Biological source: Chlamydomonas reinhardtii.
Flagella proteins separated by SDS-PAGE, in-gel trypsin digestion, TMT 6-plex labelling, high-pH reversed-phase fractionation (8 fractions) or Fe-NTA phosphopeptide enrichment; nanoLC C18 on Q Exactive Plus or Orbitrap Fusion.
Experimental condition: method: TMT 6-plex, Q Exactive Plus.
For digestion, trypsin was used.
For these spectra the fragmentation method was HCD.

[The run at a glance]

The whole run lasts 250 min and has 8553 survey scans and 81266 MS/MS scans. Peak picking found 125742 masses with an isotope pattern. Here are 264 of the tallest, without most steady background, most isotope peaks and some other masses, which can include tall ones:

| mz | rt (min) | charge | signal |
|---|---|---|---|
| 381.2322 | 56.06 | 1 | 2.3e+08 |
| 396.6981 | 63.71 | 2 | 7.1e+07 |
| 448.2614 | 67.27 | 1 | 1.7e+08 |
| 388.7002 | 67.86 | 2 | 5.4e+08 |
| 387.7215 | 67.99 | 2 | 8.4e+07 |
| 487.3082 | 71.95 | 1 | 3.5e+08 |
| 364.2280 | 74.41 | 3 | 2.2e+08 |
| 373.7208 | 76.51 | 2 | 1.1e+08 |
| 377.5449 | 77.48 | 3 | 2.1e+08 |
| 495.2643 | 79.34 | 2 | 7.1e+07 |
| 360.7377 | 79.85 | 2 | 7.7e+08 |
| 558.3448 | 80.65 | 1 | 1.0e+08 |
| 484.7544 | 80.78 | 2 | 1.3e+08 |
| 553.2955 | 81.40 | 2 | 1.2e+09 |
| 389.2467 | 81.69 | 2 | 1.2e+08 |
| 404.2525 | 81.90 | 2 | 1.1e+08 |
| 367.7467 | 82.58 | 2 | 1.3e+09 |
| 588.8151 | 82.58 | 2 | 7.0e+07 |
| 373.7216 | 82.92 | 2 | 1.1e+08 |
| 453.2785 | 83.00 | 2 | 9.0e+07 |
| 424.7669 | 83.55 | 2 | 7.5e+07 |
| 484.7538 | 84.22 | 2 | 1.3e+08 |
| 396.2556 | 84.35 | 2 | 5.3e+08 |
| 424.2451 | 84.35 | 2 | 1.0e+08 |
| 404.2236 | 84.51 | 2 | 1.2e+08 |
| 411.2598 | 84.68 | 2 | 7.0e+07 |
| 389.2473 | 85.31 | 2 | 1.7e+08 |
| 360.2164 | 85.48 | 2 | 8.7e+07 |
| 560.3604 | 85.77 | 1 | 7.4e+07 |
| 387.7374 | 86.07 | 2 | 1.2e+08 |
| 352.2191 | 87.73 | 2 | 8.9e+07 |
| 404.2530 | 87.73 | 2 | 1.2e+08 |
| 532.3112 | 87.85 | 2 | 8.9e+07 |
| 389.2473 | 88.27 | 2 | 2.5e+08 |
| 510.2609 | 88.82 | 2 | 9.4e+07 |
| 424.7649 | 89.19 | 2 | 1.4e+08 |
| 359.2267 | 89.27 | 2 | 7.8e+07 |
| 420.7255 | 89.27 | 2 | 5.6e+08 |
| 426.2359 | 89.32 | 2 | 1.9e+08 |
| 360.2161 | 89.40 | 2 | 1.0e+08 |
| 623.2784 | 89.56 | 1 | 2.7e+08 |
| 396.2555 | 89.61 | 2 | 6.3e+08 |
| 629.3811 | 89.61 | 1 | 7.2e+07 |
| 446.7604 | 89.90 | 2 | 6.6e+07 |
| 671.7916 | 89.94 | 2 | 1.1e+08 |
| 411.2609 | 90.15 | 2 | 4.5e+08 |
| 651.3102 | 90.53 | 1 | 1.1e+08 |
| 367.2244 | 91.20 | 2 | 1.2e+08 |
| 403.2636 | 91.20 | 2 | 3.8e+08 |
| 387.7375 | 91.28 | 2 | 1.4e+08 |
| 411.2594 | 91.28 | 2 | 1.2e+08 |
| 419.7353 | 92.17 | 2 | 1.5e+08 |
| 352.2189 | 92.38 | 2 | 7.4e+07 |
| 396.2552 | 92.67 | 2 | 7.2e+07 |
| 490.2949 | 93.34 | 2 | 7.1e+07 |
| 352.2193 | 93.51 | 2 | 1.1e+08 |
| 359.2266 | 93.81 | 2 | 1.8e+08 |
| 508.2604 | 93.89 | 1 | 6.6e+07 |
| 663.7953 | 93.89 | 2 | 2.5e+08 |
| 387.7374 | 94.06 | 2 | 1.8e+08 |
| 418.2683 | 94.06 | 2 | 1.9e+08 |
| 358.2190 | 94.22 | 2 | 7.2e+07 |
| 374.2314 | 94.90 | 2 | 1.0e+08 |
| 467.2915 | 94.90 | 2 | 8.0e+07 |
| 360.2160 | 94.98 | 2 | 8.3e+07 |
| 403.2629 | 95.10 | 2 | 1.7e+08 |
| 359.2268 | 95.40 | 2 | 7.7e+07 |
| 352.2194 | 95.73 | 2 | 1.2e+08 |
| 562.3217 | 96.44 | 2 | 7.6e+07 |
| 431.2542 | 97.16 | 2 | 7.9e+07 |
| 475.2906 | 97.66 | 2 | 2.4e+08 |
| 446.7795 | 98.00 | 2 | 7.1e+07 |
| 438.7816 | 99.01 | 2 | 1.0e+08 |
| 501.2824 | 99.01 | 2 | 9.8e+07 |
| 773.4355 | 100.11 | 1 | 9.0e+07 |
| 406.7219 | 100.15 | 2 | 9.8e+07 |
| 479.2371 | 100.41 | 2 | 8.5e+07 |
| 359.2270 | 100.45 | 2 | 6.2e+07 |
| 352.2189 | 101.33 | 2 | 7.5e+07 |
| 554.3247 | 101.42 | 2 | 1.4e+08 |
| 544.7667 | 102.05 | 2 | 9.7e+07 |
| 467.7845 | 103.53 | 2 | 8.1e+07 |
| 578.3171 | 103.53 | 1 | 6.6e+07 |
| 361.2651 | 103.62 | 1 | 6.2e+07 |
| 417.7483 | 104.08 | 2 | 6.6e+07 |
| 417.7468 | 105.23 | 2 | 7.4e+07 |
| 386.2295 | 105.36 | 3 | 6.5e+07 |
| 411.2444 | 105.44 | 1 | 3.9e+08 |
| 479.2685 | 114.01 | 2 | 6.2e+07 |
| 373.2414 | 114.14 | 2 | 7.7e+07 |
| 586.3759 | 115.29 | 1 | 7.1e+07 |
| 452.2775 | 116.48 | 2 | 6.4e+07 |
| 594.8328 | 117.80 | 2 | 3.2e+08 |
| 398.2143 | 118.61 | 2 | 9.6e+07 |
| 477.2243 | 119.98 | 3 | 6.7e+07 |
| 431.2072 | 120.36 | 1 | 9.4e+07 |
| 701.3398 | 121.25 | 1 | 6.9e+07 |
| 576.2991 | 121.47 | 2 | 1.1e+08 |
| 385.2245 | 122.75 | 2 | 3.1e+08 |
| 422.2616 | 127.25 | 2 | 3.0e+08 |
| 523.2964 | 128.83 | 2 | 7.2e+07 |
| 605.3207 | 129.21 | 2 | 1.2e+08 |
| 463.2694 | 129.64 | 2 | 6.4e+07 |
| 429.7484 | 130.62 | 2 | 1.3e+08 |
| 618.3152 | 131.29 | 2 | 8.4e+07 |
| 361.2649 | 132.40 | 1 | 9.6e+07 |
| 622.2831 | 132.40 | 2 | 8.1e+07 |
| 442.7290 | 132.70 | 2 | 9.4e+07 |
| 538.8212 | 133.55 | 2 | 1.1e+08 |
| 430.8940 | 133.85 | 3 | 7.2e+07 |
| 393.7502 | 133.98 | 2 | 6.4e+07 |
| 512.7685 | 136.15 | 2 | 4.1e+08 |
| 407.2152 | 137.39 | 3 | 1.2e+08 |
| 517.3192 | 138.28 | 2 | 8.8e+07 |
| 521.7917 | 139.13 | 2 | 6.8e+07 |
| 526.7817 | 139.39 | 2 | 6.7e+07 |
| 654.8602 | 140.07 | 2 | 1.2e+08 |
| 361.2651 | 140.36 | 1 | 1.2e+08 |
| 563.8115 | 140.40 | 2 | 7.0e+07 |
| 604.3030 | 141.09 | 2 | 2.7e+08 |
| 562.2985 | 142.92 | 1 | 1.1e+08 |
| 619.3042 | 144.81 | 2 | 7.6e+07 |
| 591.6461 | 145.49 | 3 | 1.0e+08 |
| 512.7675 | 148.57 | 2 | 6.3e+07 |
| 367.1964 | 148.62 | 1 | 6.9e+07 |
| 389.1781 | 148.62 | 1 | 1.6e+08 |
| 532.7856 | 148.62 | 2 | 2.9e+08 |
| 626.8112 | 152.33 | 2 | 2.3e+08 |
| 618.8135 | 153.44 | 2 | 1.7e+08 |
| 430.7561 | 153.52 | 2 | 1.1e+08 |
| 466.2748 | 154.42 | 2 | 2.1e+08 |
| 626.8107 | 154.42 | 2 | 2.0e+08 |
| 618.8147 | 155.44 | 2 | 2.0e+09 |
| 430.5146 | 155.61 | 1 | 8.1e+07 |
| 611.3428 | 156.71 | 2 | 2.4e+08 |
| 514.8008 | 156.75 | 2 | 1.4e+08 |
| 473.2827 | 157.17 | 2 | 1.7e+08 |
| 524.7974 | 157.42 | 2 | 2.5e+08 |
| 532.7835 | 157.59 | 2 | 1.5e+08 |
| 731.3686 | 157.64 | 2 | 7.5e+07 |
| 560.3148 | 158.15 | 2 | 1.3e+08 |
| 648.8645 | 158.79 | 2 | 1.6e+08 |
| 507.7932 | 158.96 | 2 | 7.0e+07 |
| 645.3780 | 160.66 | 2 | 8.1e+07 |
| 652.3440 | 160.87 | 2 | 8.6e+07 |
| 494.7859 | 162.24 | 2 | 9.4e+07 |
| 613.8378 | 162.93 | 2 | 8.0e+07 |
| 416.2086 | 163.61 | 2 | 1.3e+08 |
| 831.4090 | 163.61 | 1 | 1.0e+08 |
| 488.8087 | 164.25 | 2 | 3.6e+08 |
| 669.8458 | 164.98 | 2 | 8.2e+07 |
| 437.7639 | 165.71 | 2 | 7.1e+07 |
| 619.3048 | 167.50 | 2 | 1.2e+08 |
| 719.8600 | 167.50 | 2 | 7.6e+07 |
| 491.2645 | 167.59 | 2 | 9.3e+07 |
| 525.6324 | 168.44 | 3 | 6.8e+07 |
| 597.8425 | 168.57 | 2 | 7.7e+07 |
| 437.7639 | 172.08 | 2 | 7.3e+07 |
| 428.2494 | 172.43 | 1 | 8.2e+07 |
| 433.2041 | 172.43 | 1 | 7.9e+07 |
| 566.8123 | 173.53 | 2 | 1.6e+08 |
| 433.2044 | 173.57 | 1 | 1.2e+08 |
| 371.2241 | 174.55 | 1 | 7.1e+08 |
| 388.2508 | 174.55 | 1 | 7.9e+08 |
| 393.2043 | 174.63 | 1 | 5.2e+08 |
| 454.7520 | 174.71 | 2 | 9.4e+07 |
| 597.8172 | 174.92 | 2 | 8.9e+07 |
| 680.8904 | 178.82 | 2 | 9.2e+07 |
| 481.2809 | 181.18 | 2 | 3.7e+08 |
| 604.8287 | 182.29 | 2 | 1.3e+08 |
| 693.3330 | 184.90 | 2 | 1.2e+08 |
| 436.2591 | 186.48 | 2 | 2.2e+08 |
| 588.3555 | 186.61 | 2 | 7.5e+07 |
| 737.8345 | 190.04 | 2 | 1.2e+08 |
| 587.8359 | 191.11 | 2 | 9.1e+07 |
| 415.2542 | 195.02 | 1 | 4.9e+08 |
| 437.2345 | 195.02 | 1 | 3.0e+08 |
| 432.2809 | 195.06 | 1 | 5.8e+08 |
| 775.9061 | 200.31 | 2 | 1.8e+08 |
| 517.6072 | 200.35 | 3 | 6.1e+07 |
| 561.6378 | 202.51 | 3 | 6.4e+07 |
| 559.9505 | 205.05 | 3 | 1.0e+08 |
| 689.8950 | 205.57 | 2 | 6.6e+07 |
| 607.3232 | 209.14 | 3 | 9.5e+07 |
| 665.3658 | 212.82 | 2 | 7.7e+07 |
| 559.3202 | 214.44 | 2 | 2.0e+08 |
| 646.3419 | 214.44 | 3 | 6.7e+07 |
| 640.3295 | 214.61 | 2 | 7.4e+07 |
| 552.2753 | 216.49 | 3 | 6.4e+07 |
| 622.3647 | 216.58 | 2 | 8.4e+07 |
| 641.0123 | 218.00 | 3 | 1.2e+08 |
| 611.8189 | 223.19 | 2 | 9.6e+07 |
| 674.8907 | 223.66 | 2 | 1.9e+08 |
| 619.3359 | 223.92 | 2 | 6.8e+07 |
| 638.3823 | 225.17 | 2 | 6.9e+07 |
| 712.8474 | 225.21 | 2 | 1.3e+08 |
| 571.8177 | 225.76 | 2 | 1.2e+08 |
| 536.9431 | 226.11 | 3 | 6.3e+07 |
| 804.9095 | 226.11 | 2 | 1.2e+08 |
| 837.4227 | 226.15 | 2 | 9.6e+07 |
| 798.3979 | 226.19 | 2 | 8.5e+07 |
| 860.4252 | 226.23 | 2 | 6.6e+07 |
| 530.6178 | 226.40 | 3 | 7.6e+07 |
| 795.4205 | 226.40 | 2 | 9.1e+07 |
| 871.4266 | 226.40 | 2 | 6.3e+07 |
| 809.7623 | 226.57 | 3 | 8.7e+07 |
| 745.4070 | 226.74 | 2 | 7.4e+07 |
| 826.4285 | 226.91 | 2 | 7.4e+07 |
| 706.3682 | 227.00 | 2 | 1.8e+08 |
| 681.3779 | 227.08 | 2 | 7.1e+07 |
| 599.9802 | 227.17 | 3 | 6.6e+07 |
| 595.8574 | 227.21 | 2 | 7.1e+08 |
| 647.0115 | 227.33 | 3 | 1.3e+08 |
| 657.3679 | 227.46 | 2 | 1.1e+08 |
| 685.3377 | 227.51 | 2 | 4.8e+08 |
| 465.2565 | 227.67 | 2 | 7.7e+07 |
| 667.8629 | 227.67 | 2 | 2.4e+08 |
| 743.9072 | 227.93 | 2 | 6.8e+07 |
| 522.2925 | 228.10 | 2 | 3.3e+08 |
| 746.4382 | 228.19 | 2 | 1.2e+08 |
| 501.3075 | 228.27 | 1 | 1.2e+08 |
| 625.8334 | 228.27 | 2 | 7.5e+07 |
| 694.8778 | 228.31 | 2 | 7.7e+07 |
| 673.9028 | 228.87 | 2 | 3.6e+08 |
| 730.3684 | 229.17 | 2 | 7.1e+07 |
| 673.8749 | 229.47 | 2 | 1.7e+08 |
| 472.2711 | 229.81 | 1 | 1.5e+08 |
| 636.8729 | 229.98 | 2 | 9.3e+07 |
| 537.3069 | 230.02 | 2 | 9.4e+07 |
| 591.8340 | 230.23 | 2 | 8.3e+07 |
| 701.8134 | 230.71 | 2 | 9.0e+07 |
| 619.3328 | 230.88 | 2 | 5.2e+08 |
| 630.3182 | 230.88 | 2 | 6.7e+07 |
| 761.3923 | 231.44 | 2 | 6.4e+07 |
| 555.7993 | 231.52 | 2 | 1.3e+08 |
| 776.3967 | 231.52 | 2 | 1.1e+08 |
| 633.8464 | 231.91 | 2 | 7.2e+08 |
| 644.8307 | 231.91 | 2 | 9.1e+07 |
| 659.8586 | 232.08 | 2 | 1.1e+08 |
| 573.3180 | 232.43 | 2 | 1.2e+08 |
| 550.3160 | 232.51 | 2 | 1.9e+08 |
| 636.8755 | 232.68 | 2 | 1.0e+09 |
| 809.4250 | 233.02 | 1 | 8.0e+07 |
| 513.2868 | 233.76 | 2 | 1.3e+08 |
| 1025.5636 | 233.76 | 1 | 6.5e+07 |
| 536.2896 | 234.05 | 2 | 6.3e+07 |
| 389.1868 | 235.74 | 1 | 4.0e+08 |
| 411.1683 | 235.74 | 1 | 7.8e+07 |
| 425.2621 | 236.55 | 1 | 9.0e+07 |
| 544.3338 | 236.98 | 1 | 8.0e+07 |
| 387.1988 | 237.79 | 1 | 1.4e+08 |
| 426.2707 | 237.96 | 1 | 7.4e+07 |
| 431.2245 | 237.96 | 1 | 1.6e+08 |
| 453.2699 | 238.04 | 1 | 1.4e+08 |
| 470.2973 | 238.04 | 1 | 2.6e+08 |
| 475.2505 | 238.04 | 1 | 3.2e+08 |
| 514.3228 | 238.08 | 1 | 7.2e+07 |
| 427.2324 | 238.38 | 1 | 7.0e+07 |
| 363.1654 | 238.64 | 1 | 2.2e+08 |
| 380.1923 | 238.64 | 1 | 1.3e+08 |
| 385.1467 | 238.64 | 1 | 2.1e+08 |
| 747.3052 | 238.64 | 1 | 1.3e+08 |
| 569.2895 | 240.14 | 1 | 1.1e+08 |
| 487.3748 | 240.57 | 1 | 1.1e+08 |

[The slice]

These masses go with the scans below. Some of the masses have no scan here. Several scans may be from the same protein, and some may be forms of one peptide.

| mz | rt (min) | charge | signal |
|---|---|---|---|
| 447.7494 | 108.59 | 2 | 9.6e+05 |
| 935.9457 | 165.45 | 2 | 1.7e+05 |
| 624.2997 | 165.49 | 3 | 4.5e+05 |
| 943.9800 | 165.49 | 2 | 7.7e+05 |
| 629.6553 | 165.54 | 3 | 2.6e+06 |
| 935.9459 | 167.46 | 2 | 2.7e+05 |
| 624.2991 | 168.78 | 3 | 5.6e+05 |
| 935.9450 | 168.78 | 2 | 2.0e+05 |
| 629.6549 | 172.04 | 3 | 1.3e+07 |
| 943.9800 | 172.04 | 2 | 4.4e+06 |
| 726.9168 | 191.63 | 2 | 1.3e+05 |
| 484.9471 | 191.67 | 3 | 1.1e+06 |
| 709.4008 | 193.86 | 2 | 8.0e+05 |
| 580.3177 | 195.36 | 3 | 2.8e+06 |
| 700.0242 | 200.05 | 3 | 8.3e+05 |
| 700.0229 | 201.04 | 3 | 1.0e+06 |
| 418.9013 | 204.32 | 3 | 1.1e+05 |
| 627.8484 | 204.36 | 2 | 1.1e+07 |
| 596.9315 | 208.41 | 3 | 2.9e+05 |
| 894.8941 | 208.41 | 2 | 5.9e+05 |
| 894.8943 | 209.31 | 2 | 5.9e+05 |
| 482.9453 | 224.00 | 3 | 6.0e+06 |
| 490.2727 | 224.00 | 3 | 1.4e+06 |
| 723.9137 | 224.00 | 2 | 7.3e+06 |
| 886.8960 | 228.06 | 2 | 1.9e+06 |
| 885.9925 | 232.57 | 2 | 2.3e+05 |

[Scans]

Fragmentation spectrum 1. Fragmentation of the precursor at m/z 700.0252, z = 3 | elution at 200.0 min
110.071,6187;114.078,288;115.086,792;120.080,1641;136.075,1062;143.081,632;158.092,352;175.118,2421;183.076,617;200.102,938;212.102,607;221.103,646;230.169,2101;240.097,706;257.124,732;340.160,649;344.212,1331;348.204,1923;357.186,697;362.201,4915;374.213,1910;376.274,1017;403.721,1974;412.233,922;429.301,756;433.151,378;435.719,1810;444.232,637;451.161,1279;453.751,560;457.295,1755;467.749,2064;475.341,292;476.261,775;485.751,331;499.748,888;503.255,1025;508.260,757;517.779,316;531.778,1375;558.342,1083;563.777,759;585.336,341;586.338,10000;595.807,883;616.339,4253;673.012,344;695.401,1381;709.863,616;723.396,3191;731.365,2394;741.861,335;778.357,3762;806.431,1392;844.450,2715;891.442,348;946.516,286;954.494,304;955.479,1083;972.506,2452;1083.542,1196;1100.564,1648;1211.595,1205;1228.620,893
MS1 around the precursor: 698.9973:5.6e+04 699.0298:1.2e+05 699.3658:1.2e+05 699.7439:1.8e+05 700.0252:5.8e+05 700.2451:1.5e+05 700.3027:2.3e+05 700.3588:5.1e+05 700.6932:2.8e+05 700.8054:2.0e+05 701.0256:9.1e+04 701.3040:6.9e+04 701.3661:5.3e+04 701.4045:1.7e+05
Likeliest peptide: (tmt)-NLEHM(ox)QQQLDLEAQR
Estimated confidence: 99%
Not ruled out: none in contention
Peak annotations: imm(H) = 110.071; y1-NH3 = 158.092; y1 = 175.118; AQ internal = 200.102; whole tag = 230.169; QQ internal = 257.124; b1 = 344.212; y3-NH3 = 357.186; b4 2+ = 362.201; y3 = 374.213; a2 = 429.301; b5 2+ = 435.719; b2 = 457.295; b6 2+ = 499.748; y4 = 503.255; a3 = 558.342; b7 2+ = 563.777; b3 = 586.338; y5 = 616.339; a4 = 695.401; b4 = 723.396; y6 = 731.365; b10 2+ = 741.861; b5-CH4SO = 806.431; y7 = 844.450; y8-H2O = 954.494; y8-NH3 = 955.479; y8 = 972.506; y9-NH3 = 1083.542; y9 = 1100.564; y10-NH3 = 1211.595; y10 = 1228.620

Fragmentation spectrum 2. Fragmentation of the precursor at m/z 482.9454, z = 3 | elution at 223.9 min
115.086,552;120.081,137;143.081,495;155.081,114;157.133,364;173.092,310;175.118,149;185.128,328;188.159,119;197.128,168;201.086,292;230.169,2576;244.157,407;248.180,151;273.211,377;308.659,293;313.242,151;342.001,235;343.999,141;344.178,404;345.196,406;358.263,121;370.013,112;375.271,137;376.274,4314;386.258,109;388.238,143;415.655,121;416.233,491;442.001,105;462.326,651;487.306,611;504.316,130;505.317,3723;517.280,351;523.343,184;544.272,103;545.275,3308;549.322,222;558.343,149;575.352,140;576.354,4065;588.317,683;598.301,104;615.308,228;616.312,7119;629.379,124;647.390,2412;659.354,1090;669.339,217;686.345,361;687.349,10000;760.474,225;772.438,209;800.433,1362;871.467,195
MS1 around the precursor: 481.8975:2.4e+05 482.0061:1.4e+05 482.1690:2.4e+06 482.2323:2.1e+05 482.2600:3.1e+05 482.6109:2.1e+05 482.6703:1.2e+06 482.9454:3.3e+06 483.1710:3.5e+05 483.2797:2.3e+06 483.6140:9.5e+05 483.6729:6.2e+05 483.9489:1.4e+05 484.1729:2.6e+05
Likeliest peptide: (tmt)-DAEAALAAEK(tmt)
Estimated confidence: 99%
Not ruled out: none in contention
Peak annotations: AA-CO internal = 115.086; AA internal = 143.081; AL-CO internal = 157.133; AE-CO internal = 173.092; AL internal = 185.128; AE internal = 201.086; whole tag = 230.169; y2-H2O 2+ = 244.157; b1 = 345.196; y1-H2O = 358.263; y1 = 376.274; a2 = 388.238; b2 = 416.233; y2-H2O = 487.306; y2 = 505.317; a3 = 517.280; b3 = 545.275; y3-H2O = 558.343; y3 = 576.354; a4 = 588.317; b4-H2O = 598.301; b4 = 616.312; y4-H2O = 629.379; y4 = 647.390; a5 = 659.354; b5-H2O = 669.339; b5 = 687.349; y5 = 760.474; a6 = 772.438; b6 = 800.433; b7 = 871.467

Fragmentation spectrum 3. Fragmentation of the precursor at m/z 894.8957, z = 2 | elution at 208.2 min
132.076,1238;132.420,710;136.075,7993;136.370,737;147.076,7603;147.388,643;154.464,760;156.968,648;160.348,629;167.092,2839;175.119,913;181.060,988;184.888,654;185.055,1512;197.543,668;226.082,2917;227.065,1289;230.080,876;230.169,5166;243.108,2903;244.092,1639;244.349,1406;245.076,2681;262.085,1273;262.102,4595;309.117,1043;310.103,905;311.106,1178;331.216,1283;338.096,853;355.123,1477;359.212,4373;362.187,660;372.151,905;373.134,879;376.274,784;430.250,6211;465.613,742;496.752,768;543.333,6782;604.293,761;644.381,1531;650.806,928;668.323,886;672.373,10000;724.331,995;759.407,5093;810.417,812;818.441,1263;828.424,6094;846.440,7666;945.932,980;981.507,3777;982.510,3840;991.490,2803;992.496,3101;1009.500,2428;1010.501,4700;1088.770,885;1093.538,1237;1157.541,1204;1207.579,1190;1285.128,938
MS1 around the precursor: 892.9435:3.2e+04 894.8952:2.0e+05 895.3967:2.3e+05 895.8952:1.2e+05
Likeliest peptide: (tmt)-EALESSYM(ox)NQEDQ
Estimated confidence: 99%
Not ruled out: none in contention
Peak annotations: imm(Y) = 136.075; y1 = 147.076; whole tag = 230.169; NQ internal = 243.108; y2-H2O = 244.092; y2-NH3 = 245.076; M(ox)N internal = 262.085; y2 = 262.102; YM(ox) internal = 311.106; a1 = 331.216; b1 = 359.212; NQE internal = 372.151; y3-H2O = 373.134; b2 = 430.250; b3 = 543.333; a4 = 644.381; b4 = 672.373; b5 = 759.407; a6 = 818.441; b6-H2O = 828.424; b6 = 846.440; a7 = 981.507; a7 13C = 982.510; b7-H2O = 991.490; b7-H2O 13C = 992.496; b7 = 1009.500

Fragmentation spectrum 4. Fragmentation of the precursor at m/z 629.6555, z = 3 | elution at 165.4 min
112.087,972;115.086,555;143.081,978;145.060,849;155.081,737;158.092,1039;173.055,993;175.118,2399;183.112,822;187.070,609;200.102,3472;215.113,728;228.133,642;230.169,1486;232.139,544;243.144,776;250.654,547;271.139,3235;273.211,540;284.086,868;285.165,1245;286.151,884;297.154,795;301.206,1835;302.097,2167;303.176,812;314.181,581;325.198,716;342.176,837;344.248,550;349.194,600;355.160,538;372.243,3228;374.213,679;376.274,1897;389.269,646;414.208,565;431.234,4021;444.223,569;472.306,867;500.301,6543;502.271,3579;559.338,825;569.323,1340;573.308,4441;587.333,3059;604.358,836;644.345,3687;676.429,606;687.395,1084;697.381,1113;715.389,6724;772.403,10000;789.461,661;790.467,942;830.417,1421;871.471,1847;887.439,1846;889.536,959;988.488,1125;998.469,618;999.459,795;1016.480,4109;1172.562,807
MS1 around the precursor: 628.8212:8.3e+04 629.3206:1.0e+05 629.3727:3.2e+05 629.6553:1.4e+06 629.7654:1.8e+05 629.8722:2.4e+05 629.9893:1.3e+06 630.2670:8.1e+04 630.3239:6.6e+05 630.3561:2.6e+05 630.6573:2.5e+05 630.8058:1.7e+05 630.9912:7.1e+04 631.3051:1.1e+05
Likeliest peptide: (tmt)-AAQSQDGEVGAAAAGAAGR
Estimated confidence: 99%
Not ruled out: none in contention
Peak annotations: imm(R-NH3) = 112.087; AA-CO internal = 115.086; AA internal = 143.081; DG-CO internal = 145.060; y1-NH3 = 158.092; DG internal = 173.055; y1 = 175.118; GE internal = 187.070; AQ internal = 200.102; y2-NH3 = 215.113; VGA internal = 228.133; whole tag = 230.169; y2 = 232.139; GAAA internal = 271.139; a1 = 273.211; DGE-H2O internal = 284.086; y3-H2O = 285.165; y3-NH3 = 286.151; b1 = 301.206; DGE internal = 302.097; y3 = 303.176; a2 = 344.248; b2 = 372.243; y4 = 374.213; y5-NH3 = 414.208; y5 = 431.234; a3 = 472.306; b3 = 500.301; y6 = 502.271; a4 = 559.338; b4-H2O = 569.323; y7 = 573.308; b4 = 587.333; y8 = 644.345; a5 = 687.395; b5-H2O = 697.381; b5 = 715.389; y10 = 772.403; b6 = 830.417; y11 = 871.471; b7 = 887.439; a8 = 988.488; b8-H2O = 998.469; b8-NH3 = 999.459; b8 = 1016.480; b10 = 1172.562

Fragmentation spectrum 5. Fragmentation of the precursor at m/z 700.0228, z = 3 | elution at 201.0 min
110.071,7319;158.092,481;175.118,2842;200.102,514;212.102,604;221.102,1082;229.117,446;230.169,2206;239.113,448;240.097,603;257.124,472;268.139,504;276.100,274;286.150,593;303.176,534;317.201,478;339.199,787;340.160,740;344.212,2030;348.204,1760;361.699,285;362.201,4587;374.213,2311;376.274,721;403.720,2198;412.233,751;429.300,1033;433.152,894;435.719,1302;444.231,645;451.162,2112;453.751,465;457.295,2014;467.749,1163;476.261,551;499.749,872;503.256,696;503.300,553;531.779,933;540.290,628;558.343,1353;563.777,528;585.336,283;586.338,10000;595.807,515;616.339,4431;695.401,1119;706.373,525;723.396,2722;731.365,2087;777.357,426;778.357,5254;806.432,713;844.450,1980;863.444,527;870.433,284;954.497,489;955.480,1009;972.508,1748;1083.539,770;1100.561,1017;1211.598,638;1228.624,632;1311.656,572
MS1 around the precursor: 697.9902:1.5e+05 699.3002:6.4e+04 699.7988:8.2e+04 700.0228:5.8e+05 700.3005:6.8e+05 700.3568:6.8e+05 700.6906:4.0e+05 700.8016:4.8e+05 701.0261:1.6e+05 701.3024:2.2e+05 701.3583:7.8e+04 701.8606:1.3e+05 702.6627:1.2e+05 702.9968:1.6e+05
Same precursor as scan 1. Recurring here: that scan's y3, y4, y5, y6, y7, y8, y9 and y10.
Likeliest peptide: (tmt)-NLEHM(ox)QQQLDLEAQR
Estimated confidence: 99%
Not ruled out: none in contention
Peak annotations: imm(H) = 110.071; y1-NH3 = 158.092; y1 = 175.118; AQ internal = 200.102; LD internal = 229.117; whole tag = 230.169; QQ internal = 257.124; M(ox)Q internal = 276.100; y2-NH3 = 286.150; y2 = 303.176; b1 = 344.212; b4 2+ = 362.201; y3 = 374.213; a2 = 429.300; b5 2+ = 435.719; b2 = 457.295; b6 2+ = 499.749; y4 = 503.256; a3 = 558.343; b7 2+ = 563.777; b3 = 586.338; y5 = 616.339; a4 = 695.401; b4-NH3 = 706.373; b4 = 723.396; y6 = 731.365; b5-CH4SO = 806.432; y7 = 844.450; b5 = 870.433; y8-H2O = 954.497; y8-NH3 = 955.480; y8 = 972.508; y9-NH3 = 1083.539; y9 = 1100.561; y10-NH3 = 1211.598; y10 = 1228.624; y11-CH4SO = 1311.656

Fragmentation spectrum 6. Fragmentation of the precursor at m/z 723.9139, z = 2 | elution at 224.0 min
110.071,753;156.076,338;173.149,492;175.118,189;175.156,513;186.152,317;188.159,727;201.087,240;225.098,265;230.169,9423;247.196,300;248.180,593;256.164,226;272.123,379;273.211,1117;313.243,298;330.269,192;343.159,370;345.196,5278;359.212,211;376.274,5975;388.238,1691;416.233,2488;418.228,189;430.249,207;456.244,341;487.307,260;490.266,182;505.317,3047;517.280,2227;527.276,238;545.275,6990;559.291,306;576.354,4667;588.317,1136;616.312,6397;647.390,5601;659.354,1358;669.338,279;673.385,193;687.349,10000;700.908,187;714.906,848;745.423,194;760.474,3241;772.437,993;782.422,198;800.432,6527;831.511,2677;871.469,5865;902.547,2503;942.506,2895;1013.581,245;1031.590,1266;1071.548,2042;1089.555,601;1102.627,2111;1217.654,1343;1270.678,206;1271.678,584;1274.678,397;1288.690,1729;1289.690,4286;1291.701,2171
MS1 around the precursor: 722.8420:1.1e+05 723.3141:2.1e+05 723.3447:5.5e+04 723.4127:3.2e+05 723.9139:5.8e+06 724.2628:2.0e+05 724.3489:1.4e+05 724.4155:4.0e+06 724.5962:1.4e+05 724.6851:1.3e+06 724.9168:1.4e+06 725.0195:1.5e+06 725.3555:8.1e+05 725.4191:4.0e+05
The same neutral mass as scan 2, at another charge and at about the same time. Shared peaks include that scan's b5, b6, b7, y1, y2, y3, y4 and y5.
Likeliest peptide: (tmt)-DAEAALAAEK(tmt)
Estimated confidence: 99%
Not ruled out: none in contention
Peak annotations: AE internal = 201.087; whole tag = 230.169; AAL internal = 256.164; AEA internal = 272.123; AEAA internal = 343.159; b1 = 345.196; y1 = 376.274; a2 = 388.238; b2 = 416.233; y2-H2O = 487.307; y2 = 505.317; a3 = 517.280; b3 = 545.275; y3 = 576.354; a4 = 588.317; b4 = 616.312; y4 = 647.390; a5 = 659.354; b5-H2O = 669.338; b5 = 687.349; prec-H2O 2+ = 714.906; y5 = 760.474; a6 = 772.437; b6-H2O = 782.422; b6 = 800.432; y6 = 831.511; b7 = 871.469; y7 = 902.547; b8 = 942.506; y8-H2O = 1013.581; y8 = 1031.590; b9 = 1071.548; y9 = 1102.627

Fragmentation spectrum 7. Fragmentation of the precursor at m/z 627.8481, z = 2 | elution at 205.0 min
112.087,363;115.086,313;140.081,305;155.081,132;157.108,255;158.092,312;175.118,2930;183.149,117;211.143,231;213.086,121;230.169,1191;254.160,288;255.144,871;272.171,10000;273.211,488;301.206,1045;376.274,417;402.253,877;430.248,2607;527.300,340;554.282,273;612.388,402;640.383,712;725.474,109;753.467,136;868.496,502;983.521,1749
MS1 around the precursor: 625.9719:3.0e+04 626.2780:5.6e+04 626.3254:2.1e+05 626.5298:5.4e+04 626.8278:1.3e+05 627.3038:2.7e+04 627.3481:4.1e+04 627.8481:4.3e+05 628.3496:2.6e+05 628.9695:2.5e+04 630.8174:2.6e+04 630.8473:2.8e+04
Likeliest peptide: (tmt)-AEPLIDDPR
Estimated confidence: 99%
Not ruled out: none in contention
Peak annotations: imm(R-NH3) = 112.087; y1-H2O = 157.108; y1-NH3 = 158.092; y1 = 175.118; PL-CO internal = 183.149; PL internal = 211.143; DP internal = 213.086; whole tag = 230.169; y2-H2O = 254.160; y2-NH3 = 255.144; y2 = 272.171; a1 = 273.211; b1 = 301.206; a2 = 402.253; b2 = 430.248; b3 = 527.300; PLIDD internal = 554.282; a4 = 612.388; b4 = 640.383; a5 = 725.474; b5 = 753.467; b6 = 868.496; b7 = 983.521

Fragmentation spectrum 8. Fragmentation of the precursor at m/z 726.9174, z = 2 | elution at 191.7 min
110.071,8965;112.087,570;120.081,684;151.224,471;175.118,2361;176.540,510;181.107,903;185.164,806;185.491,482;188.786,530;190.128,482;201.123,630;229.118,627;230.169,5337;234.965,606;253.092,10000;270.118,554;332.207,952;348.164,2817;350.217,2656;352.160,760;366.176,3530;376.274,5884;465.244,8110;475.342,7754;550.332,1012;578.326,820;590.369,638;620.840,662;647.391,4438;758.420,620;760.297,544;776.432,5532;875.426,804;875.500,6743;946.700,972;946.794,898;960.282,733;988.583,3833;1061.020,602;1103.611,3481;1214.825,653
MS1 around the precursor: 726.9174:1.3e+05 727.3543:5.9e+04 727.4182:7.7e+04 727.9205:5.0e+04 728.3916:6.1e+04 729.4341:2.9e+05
Likeliest peptide: LVHDIVEGDVK(tmt)
Estimated confidence: 99%
Not ruled out: none in contention
Peak annotations: imm(H) = 110.071; a2 = 185.164; DI-CO internal = 201.123; DI internal = 229.118; whole tag = 230.169; HD internal = 253.092; b3-H2O = 332.207; b3 = 350.217; VHD internal = 352.160; HDI internal = 366.176; y1 = 376.274; b4 = 465.244; y2 = 475.342; a5 = 550.332; b5 = 578.326; y3 = 590.369; y9 2+ = 620.840; y4 = 647.391; y5-H2O = 758.420; y5 = 776.432; y6 = 875.500; y7 = 988.583; y8 = 1103.611

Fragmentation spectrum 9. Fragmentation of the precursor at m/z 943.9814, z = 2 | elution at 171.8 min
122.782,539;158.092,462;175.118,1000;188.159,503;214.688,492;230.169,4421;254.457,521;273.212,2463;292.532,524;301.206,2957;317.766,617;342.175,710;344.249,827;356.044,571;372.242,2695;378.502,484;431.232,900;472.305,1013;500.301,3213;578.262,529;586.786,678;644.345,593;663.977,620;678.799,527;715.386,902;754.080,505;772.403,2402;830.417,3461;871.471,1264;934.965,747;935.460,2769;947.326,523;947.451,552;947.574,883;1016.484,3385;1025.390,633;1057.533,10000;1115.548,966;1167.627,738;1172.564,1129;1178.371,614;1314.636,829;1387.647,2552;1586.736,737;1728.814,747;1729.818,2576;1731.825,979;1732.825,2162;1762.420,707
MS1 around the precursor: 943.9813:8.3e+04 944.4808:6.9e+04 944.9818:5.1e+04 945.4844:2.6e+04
The same neutral mass as scan 4, in a different charge state, but 6 min later. Recurring here: that scan's b6, b8, b10, y1, y5, y8, y10 and y11.
Likeliest peptide: (tmt)-AAQSQDGEVGAAAAGAAGR
Estimated confidence: 99%
Not ruled out: none in contention
Peak annotations: y1-NH3 = 158.092; y1 = 175.118; whole tag = 230.169; a1 = 273.212; b1 = 301.206; a2 = 344.249; b2 = 372.242; y5 = 431.232; a3 = 472.305; b3 = 500.301; y14 2+ = 586.786; y8 = 644.345; b5 = 715.386; y10 = 772.403; b6 = 830.417; y11 = 871.471; prec-H2O 2+ = 934.965; prec-NH3 2+ = 935.460; b8 = 1016.484; y13 = 1057.533; b9 = 1115.548; b10 = 1172.564; b12 = 1314.636; y16 = 1387.647; y18 = 1586.736

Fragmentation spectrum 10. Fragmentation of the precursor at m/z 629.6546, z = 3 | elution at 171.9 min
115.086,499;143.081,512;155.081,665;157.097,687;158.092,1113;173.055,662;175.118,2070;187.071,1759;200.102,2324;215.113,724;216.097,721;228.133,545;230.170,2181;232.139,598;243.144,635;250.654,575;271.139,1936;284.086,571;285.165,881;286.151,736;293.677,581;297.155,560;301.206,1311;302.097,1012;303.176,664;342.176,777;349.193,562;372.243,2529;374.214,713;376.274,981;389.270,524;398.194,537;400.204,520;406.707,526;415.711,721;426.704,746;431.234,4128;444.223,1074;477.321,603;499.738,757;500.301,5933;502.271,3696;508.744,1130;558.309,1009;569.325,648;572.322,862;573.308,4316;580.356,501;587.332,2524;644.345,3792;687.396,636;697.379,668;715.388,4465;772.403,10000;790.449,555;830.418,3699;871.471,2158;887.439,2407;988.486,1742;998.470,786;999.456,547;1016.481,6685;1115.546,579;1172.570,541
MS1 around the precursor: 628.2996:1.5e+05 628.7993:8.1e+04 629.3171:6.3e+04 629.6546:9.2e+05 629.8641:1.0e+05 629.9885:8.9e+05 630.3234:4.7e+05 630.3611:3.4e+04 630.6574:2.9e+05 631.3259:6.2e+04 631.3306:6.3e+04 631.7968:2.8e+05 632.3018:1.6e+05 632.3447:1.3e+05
Same precursor as scan 4, but 6 min later. The peaks in common include that scan's y3, y4, y5, y6, y7, y8, y10 and y11.
Likeliest peptide: (tmt)-AAQSQDGEVGAAAAGAAGR
Estimated confidence: 99%
Not ruled out: none in contention
Peak annotations: AA-CO internal = 115.086; AA internal = 143.081; VG internal = 157.097; y1-NH3 = 158.092; DG internal = 173.055; y1 = 175.118; GE internal = 187.071; AQ internal = 200.102; y2-NH3 = 215.113; QS internal = 216.097; VGA internal = 228.133; whole tag = 230.170; y2 = 232.139; GAAA internal = 271.139; DGE-H2O internal = 284.086; y3-H2O = 285.165; y3-NH3 = 286.151; b1 = 301.206; DGE internal = 302.097; y3 = 303.176; b2 = 372.243; y4 = 374.214; y5 = 431.234; b3 = 500.301; y6 = 502.271; b4-H2O = 569.325; y7 = 573.308; b4 = 587.332; y8 = 644.345; a5 = 687.396; b5-H2O = 697.379; b5 = 715.388; y10 = 772.403; b6 = 830.418; y11 = 871.471; b7 = 887.439; a8 = 988.486; b8-H2O = 998.470; b8-NH3 = 999.456; b8 = 1016.481; b9 = 1115.546; b10 = 1172.570

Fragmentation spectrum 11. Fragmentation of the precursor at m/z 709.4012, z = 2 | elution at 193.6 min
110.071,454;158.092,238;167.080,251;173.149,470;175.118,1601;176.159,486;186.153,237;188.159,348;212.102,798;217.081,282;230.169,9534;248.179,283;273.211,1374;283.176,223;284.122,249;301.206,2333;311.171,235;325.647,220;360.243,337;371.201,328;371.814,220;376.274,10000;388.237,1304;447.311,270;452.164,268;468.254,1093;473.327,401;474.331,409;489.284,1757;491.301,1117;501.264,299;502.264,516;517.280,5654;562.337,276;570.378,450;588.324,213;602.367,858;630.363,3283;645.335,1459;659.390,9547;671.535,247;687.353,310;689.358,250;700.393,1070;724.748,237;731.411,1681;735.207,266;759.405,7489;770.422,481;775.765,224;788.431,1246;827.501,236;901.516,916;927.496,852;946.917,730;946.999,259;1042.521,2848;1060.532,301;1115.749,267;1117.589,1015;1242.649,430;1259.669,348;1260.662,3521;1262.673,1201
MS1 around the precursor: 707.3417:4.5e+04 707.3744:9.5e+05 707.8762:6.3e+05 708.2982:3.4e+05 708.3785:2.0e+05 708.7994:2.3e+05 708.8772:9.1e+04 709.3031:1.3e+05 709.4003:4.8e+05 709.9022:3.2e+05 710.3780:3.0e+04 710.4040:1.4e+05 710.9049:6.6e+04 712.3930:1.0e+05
Likeliest peptide: (tmt)-ASELEPADK(tmt)
Estimated confidence: 99%
Not ruled out: none in contention
Peak annotations: SE internal = 217.081; whole tag = 230.169; a1 = 273.211; PAD internal = 284.122; b1 = 301.206; a2 = 360.243; y1 = 376.274; b2 = 388.237; a3 = 489.284; y2 = 491.301; b3 = 517.280; y3 = 562.337; a4 = 602.367; b4 = 630.363; y4 = 659.390; prec-H2O 2+ = 700.393; a5 = 731.411; b5 = 759.405; y5-H2O = 770.422; y5 = 788.431; y6 = 901.516; b7 = 927.496; b8 = 1042.521; y8 = 1117.589

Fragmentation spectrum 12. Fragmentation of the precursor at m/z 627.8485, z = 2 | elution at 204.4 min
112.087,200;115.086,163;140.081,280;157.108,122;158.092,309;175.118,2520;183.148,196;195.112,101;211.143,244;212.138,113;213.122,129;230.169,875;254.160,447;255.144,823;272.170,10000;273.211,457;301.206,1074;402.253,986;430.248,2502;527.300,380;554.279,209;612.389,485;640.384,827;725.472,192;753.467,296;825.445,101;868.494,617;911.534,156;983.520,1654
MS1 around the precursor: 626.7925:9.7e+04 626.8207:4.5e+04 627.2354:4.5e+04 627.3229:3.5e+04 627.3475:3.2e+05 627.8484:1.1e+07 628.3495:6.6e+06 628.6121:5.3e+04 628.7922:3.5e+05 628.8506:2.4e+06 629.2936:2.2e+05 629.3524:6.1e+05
The same precursor as scan 7. Shared peaks include that scan's b2, b3, b4, b5, b6, b7, y1 and y2.
Likeliest peptide: (tmt)-AEPLIDDPR
Estimated confidence: 99%
Not ruled out: none in contention
Peak annotations: imm(R-NH3) = 112.087; y1-H2O = 157.108; y1-NH3 = 158.092; y1 = 175.118; PL-CO internal = 183.148; PL internal = 211.143; whole tag = 230.169; y2-H2O = 254.160; y2-NH3 = 255.144; y2 = 272.170; a1 = 273.211; b1 = 301.206; a2 = 402.253; b2 = 430.248; b3 = 527.300; PLIDD internal = 554.279; a4 = 612.389; b4 = 640.384; a5 = 725.472; b5 = 753.467; y7 = 825.445; b6 = 868.494; b7 = 983.520

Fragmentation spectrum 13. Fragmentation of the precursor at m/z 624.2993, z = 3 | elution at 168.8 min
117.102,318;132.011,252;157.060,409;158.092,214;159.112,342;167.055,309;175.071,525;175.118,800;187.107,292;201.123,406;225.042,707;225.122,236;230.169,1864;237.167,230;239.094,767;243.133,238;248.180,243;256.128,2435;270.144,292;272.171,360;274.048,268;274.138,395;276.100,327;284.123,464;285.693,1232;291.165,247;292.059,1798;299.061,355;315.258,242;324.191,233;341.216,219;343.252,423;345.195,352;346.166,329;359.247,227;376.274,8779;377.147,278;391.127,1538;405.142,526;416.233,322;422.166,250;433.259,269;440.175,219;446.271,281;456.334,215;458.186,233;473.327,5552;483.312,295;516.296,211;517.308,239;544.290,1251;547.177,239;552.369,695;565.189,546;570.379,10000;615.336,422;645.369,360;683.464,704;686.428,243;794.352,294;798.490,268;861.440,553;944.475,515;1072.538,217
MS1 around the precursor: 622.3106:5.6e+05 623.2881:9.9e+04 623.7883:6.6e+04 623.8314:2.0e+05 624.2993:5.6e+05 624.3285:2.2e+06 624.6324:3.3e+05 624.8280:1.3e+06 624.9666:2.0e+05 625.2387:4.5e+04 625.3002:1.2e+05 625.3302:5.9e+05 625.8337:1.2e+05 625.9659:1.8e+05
Likeliest peptide: (tmt)-DAQM(ox)TAM(ox)SEQAASLR
Estimated confidence: 90%
Not ruled out: none in contention
Peak annotations: y1-NH3 = 158.092; y1 = 175.118; whole tag = 230.169; b1 = 345.195; b2 = 416.233; y4 = 446.271; a3 = 516.296; y5 = 517.308; b3 = 544.290; y6 = 645.369; y8 = 861.440; y9-CH4SO = 944.475

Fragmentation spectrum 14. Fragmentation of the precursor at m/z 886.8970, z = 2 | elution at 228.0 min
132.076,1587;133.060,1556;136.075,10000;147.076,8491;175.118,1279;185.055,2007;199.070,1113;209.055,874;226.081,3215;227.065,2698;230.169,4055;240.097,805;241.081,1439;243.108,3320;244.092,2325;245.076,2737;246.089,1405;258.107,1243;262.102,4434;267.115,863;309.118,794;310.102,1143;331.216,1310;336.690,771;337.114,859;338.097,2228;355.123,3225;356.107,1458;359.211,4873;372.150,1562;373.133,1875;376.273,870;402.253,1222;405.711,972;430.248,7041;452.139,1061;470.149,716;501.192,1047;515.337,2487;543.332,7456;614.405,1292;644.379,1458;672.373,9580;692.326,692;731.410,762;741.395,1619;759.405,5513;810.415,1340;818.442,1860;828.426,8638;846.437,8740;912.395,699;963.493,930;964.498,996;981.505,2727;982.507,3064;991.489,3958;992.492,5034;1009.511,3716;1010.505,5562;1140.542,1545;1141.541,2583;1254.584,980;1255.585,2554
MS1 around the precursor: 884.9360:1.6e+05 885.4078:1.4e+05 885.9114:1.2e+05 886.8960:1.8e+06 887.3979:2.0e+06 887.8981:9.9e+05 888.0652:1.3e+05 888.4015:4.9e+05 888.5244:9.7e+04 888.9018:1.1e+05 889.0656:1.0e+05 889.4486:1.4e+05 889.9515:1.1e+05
Against scan 3, the neutral mass is about 16.00 Da lighter. Shared peaks include that scan's b1, b2, b3, b4, b5, b6, y1 and y2.
Likeliest peptide: (tmt)-EALESSYMNQEDQ
Estimated confidence: 99%
Not ruled out: none in contention
Peak annotations: imm(Y) = 136.075; y1 = 147.076; whole tag = 230.169; QE-H2O internal = 240.097; NQ internal = 243.108; y2-H2O = 244.092; y2-NH3 = 245.076; MN internal = 246.089; QE internal = 258.107; y2 = 262.102; a1 = 331.216; b1 = 359.211; NQE internal = 372.150; y3-H2O = 373.133; a2 = 402.253; b2 = 430.248; y4-H2O = 501.192; a3 = 515.337; b3 = 543.332; a4 = 644.379; b4 = 672.373; a5 = 731.410; b5-H2O = 741.395; b5 = 759.405; a6 = 818.442; b6-H2O = 828.426; b6 = 846.437; b7-H2O = 991.489; b8 = 1140.542; b9 = 1254.584

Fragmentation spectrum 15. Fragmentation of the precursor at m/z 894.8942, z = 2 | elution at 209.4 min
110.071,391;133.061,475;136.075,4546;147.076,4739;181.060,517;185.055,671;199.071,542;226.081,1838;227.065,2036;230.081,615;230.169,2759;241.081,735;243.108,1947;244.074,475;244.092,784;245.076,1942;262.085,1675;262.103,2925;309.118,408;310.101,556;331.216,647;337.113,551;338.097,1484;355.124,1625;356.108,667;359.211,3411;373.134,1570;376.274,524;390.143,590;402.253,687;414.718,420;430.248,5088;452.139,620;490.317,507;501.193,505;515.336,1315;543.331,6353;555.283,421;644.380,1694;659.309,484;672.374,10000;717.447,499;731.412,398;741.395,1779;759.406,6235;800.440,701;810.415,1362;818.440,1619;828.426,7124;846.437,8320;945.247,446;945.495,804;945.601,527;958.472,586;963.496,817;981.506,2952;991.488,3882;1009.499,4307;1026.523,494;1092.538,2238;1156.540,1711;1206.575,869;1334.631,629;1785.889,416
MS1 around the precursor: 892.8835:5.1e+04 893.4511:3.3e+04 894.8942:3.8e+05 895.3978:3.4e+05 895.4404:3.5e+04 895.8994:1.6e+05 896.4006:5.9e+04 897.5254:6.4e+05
The same precursor as scan 3. Recurring here: scan 3's b2, b3, b4, b5, b6, b7, y1 and y2.
Likeliest peptide: (tmt)-EALESSYM(ox)NQEDQ
Estimated confidence: 99%
Not ruled out: none in contention
Peak annotations: imm(Y) = 136.075; y1 = 147.076; whole tag = 230.169; NQ internal = 243.108; y2-H2O = 244.092; y2-NH3 = 245.076; M(ox)N internal = 262.085; y2 = 262.103; a1 = 331.216; b1 = 359.211; y3-H2O = 373.134; M(ox)NQ internal = 390.143; a2 = 402.253; b2 = 430.248; y4-H2O = 501.193; a3 = 515.336; b3 = 543.331; a4 = 644.380; b4 = 672.374; a5 = 731.412; b5-H2O = 741.395; b5 = 759.406; a6 = 818.440; b6-H2O = 828.426; b6 = 846.437; a7 = 981.506; b7-H2O = 991.488; b7 = 1009.499; b8-CH4SO = 1092.538; b8 = 1156.540; b9-CH4SO = 1206.575; b10-CH4SO = 1334.631

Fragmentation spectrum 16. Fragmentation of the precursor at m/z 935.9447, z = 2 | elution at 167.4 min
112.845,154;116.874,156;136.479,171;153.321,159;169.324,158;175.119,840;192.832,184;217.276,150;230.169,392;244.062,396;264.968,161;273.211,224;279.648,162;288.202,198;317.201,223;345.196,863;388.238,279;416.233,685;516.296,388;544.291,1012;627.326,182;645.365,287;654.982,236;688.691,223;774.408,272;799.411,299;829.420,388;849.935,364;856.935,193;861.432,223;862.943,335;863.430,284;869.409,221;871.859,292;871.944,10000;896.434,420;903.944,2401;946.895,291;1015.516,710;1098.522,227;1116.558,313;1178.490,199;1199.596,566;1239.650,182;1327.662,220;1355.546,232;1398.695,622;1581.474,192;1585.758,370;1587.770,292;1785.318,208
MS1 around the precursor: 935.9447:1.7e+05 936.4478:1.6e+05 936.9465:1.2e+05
Same neutral mass as scan 13, at another charge. Shared peaks include that scan's b1, b2, b3, y1, y6 and y8.
Likeliest peptide: (tmt)-DAQM(ox)TAM(ox)SEQAASLR
Estimated confidence: 99%
Not ruled out: none in contention
Peak annotations: y1 = 175.119; whole tag = 230.169; y2 = 288.202; a1 = 317.201; b1 = 345.196; a2 = 388.238; b2 = 416.233; a3 = 516.296; b3 = 544.291; b4-CH4SO = 627.326; y6 = 645.365; y7 = 774.408; b6-CH4SO = 799.411; y8 = 861.432; prec-CH4SO 2+ = 903.944; y10-CH4SO = 1015.516; y11-CH4SO = 1116.558

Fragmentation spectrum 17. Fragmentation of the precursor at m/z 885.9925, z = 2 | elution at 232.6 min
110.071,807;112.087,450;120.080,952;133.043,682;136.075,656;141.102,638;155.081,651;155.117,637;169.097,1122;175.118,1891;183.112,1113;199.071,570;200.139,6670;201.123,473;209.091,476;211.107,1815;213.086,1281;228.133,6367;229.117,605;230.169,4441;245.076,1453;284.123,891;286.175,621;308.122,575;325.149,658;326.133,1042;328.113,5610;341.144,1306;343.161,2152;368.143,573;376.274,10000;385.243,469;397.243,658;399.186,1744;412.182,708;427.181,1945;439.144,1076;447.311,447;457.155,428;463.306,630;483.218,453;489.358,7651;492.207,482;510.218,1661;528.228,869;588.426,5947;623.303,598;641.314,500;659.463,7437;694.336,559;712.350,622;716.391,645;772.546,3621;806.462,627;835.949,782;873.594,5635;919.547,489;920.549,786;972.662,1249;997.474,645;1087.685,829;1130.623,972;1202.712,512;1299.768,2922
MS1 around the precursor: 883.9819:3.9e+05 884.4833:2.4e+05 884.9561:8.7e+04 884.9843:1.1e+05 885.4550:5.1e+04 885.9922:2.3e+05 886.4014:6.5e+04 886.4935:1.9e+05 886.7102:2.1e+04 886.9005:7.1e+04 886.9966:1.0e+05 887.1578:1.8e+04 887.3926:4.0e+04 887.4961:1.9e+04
Likeliest peptide: NLDEPDDVTLAVIK(tmt)
Estimated confidence: 99%
Not ruled out: none in contention
Peak annotations: VT-H2O internal = 183.112; a2 = 200.139; VT internal = 201.123; b2-NH3 = 211.107; PD internal = 213.086; b2 = 228.133; LD internal = 229.117; whole tag = 230.169; DE internal = 245.076; TLA internal = 286.175; b3-H2O = 325.149; b3-NH3 = 326.133; PDD internal = 328.113; b3 = 343.161; y1 = 376.274; VTLA internal = 385.243; PDDV internal = 427.181; DEPD internal = 457.155; y2 = 489.358; PDDVT internal = 528.228; y3 = 588.426; PDDVTL internal = 641.314; y4 = 659.463; y5 = 772.546; y6 = 873.594; y7 = 972.662; y8 = 1087.685; y9 = 1202.712; y10 = 1299.768

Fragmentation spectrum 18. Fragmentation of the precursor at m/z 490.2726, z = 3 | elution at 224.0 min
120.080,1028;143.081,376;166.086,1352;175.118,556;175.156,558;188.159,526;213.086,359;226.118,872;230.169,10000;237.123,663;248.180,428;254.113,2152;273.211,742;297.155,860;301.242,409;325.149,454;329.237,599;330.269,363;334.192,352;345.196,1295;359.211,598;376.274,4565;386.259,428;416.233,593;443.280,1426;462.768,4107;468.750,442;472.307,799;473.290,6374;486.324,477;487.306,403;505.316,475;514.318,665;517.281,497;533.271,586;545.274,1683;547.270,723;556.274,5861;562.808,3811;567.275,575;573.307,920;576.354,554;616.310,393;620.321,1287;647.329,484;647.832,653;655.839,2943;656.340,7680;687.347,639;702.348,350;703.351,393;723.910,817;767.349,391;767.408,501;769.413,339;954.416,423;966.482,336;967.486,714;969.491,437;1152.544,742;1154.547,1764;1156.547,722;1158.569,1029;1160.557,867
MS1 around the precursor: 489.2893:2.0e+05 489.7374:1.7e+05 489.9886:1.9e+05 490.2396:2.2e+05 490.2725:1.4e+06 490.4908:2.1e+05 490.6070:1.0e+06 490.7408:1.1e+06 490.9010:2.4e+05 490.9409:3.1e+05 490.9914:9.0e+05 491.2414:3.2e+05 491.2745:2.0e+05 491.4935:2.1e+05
Likeliest peptide: unknown

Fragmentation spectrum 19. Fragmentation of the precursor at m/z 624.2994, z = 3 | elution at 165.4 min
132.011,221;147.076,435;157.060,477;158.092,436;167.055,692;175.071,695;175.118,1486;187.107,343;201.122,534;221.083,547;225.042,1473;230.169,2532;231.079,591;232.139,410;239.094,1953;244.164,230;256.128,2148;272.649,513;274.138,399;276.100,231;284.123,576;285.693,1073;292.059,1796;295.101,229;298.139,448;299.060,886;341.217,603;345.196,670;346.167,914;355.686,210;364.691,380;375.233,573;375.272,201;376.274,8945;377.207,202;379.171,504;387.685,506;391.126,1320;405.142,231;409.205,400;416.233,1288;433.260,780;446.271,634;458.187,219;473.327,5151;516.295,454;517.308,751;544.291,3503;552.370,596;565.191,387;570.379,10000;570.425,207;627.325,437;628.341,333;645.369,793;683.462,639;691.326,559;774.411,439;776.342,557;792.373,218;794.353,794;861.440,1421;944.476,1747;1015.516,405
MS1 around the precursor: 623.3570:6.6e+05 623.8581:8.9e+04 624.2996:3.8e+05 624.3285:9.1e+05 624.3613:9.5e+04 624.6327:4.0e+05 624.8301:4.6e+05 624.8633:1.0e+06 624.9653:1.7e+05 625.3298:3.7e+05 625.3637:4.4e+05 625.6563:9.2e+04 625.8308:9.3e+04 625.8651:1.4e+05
Same precursor as scan 13, but 3 min earlier. Recurring here: that scan's b1, b2, b3, y1, y4, y5, y6 and y8.
Likeliest peptide: (tmt)-DAQM(ox)TAM(ox)SEQAASLR
Estimated confidence: 99%
Not ruled out: none in contention
Peak annotations: y1-NH3 = 158.092; y1 = 175.118; whole tag = 230.169; b1 = 345.196; y3 = 375.233; b2 = 416.233; y4 = 446.271; a3 = 516.295; y5 = 517.308; b3 = 544.291; b4-CH4SO = 627.325; y6-NH3 = 628.341; y6 = 645.369; b4 = 691.326; y7 = 774.411; b5 = 792.373; y8 = 861.440; y9-CH4SO = 944.476; y10-CH4SO = 1015.516

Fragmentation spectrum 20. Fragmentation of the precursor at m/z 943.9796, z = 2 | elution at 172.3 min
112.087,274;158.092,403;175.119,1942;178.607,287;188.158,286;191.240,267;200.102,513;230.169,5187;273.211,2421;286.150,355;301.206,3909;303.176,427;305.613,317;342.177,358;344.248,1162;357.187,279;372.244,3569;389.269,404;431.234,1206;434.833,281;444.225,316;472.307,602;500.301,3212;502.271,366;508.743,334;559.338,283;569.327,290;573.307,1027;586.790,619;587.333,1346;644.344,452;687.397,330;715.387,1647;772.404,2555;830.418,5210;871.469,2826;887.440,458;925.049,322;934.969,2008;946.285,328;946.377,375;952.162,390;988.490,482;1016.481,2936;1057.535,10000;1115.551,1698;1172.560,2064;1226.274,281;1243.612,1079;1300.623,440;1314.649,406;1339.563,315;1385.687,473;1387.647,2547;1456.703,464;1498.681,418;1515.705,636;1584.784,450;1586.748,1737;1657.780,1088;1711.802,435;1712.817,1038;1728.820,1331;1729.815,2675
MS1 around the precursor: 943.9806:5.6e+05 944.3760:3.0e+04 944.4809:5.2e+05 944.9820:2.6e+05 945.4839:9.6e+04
The same neutral mass as scan 4, in a different charge state, but 7 min later. Shared peaks include scan 4's y1, y3, y5, y6, y7, y8, y10 and y11.
Likeliest peptide: (tmt)-AAQSQDGEVGAAAAGAAGR
Estimated confidence: 99%
Not ruled out: none in contention
Peak annotations: imm(R-NH3) = 112.087; y1-NH3 = 158.092; y1 = 175.119; AQ internal = 200.102; whole tag = 230.169; a1 = 273.211; y3-NH3 = 286.150; b1 = 301.206; y3 = 303.176; a2 = 344.248; y4-NH3 = 357.187; b2 = 372.244; y5 = 431.234; a3 = 472.307; b3 = 500.301; y6 = 502.271; a4 = 559.338; b4-H2O = 569.327; y7 = 573.307; y14 2+ = 586.790; b4 = 587.333; y8 = 644.344; a5 = 687.397; b5 = 715.387; y10 = 772.404; b6 = 830.418; y11 = 871.469; b7 = 887.440; prec-H2O 2+ = 934.969; a8 = 988.490; b8 = 1016.481; y13 = 1057.535; b9 = 1115.551; b10 = 1172.560; b11 = 1243.612; y15 = 1300.623; b12 = 1314.649; b13 = 1385.687; y16 = 1387.647; b14 = 1456.703; y17-NH3 = 1498.681; y17 = 1515.705; b16 = 1584.784; y18 = 1586.748; b18 = 1712.817

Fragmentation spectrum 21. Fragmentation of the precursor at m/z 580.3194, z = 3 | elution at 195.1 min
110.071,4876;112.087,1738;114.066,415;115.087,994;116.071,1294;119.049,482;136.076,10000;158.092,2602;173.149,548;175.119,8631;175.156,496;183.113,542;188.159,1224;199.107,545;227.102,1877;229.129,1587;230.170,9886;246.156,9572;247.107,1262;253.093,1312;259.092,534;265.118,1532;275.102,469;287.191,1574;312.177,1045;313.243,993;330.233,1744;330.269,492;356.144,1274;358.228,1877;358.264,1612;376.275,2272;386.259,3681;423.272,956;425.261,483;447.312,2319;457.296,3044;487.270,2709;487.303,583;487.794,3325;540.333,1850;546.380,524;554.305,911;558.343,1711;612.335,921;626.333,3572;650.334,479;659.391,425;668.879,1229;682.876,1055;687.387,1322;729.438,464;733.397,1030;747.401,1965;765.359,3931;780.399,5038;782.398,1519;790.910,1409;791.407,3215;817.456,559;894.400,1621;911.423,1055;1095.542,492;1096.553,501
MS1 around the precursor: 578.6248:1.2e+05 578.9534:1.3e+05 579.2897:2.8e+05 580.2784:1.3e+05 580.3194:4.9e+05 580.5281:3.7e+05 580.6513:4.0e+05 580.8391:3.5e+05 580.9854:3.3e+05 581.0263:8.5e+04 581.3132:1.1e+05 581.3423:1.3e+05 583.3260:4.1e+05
Likeliest peptide: (tmt)-QEYDEK(tmt)LEAR
Estimated confidence: 99%
Not ruled out: none in contention
Peak annotations: imm(R-NH3) = 112.087; imm(Y) = 136.076; y1-NH3 = 158.092; y1 = 175.119; y2-NH3 = 229.129; whole tag = 230.170; y2 = 246.156; a1 = 330.233; b1 = 358.228; y5 2+ = 423.272; b2 = 487.270; y6 2+ = 487.794; b6 2+ = 626.333; b3 = 650.334; b7 2+ = 682.876; EK(tmt)LE internal = 729.438; b8 2+ = 747.401; b4 = 765.359; b5 = 894.400

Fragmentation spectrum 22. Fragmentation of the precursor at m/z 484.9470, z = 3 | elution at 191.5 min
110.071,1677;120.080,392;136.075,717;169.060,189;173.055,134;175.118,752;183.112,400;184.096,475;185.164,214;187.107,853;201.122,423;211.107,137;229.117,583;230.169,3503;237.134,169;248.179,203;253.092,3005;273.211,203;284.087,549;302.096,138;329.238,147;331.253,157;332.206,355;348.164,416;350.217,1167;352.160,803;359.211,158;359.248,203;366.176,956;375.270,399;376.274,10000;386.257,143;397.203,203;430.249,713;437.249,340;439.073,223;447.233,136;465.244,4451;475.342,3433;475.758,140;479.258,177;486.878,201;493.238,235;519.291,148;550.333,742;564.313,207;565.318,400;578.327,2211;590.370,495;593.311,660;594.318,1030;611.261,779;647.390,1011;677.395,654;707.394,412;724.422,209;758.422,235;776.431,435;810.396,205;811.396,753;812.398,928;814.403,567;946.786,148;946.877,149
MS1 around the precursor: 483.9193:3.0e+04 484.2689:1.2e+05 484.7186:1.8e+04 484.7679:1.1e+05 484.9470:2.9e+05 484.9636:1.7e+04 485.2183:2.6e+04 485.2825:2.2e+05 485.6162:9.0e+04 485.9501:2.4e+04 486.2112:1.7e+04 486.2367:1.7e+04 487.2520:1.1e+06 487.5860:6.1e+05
The same neutral mass as scan 8, at another charge and at about the same time. Recurring here: scan 8's b3, b4, b5, y1, y2, y3, y4 and y5.
Likeliest peptide: LVHDIVEGDVK(tmt)
Estimated confidence: 99%
Not ruled out: none in contention
Peak annotations: imm(H) = 110.071; GD internal = 173.055; a2 = 185.164; DI-CO internal = 201.122; DI internal = 229.117; whole tag = 230.169; VH internal = 237.134; HD internal = 253.092; EGD-H2O internal = 284.087; EGD internal = 302.096; b3-H2O = 332.206; b3 = 350.217; VHD internal = 352.160; y1-NH3 = 359.248; HDI internal = 366.176; y1 = 376.274; a4 = 437.249; b4-H2O = 447.233; b4 = 465.244; y2 = 475.342; a5 = 550.333; b5 = 578.327; y3 = 590.370; y4 = 647.390; b6 = 677.395; y5-H2O = 758.422; y5 = 776.431

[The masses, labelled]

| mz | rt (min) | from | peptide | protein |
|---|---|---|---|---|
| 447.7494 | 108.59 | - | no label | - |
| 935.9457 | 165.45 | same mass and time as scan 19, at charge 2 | (tmt)-DAQM(ox)TAM(ox)SEQAASLR | RSP17 |
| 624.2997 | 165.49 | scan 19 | (tmt)-DAQM(ox)TAM(ox)SEQAASLR | RSP17 |
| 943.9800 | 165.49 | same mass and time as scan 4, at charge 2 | (tmt)-AAQSQDGEVGAAAAGAAGR | RSP17 |
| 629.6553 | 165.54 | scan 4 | (tmt)-AAQSQDGEVGAAAAGAAGR | RSP17 |
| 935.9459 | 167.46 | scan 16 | (tmt)-DAQM(ox)TAM(ox)SEQAASLR | RSP17 |
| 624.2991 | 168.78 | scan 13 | (tmt)-DAQM(ox)TAM(ox)SEQAASLR | RSP17 |
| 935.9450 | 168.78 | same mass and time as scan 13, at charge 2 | (tmt)-DAQM(ox)TAM(ox)SEQAASLR | RSP17 |
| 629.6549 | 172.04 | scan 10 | (tmt)-AAQSQDGEVGAAAAGAAGR | RSP17 |
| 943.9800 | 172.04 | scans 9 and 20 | (tmt)-AAQSQDGEVGAAAAGAAGR | RSP17 |
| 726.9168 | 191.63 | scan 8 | LVHDIVEGDVK(tmt) | RSP17 |
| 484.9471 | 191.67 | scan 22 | LVHDIVEGDVK(tmt) | RSP17 |
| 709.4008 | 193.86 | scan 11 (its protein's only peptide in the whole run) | (tmt)-ASELEPADK(tmt) | peptidylprolyl isomerase (A8HN48) (rests on one peptide) |
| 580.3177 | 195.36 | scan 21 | (tmt)-QEYDEK(tmt)LEAR | RSP17 |
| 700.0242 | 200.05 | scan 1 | (tmt)-NLEHM(ox)QQQLDLEAQR | RSP17 |
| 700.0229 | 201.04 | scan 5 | (tmt)-NLEHM(ox)QQQLDLEAQR | RSP17 |
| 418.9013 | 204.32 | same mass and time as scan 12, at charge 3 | (tmt)-AEPLIDDPR | RSP17 |
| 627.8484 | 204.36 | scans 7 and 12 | (tmt)-AEPLIDDPR | RSP17 |
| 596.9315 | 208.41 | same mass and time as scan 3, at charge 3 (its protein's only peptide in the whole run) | (tmt)-EALESSYM(ox)NQEDQ | FAP9 (rests on one peptide) |
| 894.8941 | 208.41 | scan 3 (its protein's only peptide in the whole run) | (tmt)-EALESSYM(ox)NQEDQ | FAP9 (rests on one peptide) |
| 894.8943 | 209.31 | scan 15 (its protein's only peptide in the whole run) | (tmt)-EALESSYM(ox)NQEDQ | FAP9 (rests on one peptide) |
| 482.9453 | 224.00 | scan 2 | (tmt)-DAEAALAAEK(tmt) | RSP17 |
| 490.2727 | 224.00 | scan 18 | no label | - |
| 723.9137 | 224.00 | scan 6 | (tmt)-DAEAALAAEK(tmt) | RSP17 |
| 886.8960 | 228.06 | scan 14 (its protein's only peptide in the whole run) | (tmt)-EALESSYMNQEDQ | FAP9 (rests on one peptide) |
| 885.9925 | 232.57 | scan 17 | NLDEPDDVTLAVIK(tmt) | RSP17 |

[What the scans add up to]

- Scans 1, 2, 4, 5, 6, 7, 8, 9, 10, 12, 13, 16, 17, 19, 20, 21 and 22: 8 peptides of Radial spoke protein 17 (RSP17, Q27YT8). These scans cover residues 30-38, 196-205, 225-234, 284-298, 307-321, 425-443, 685-698 and 892-902 of its 926 residues.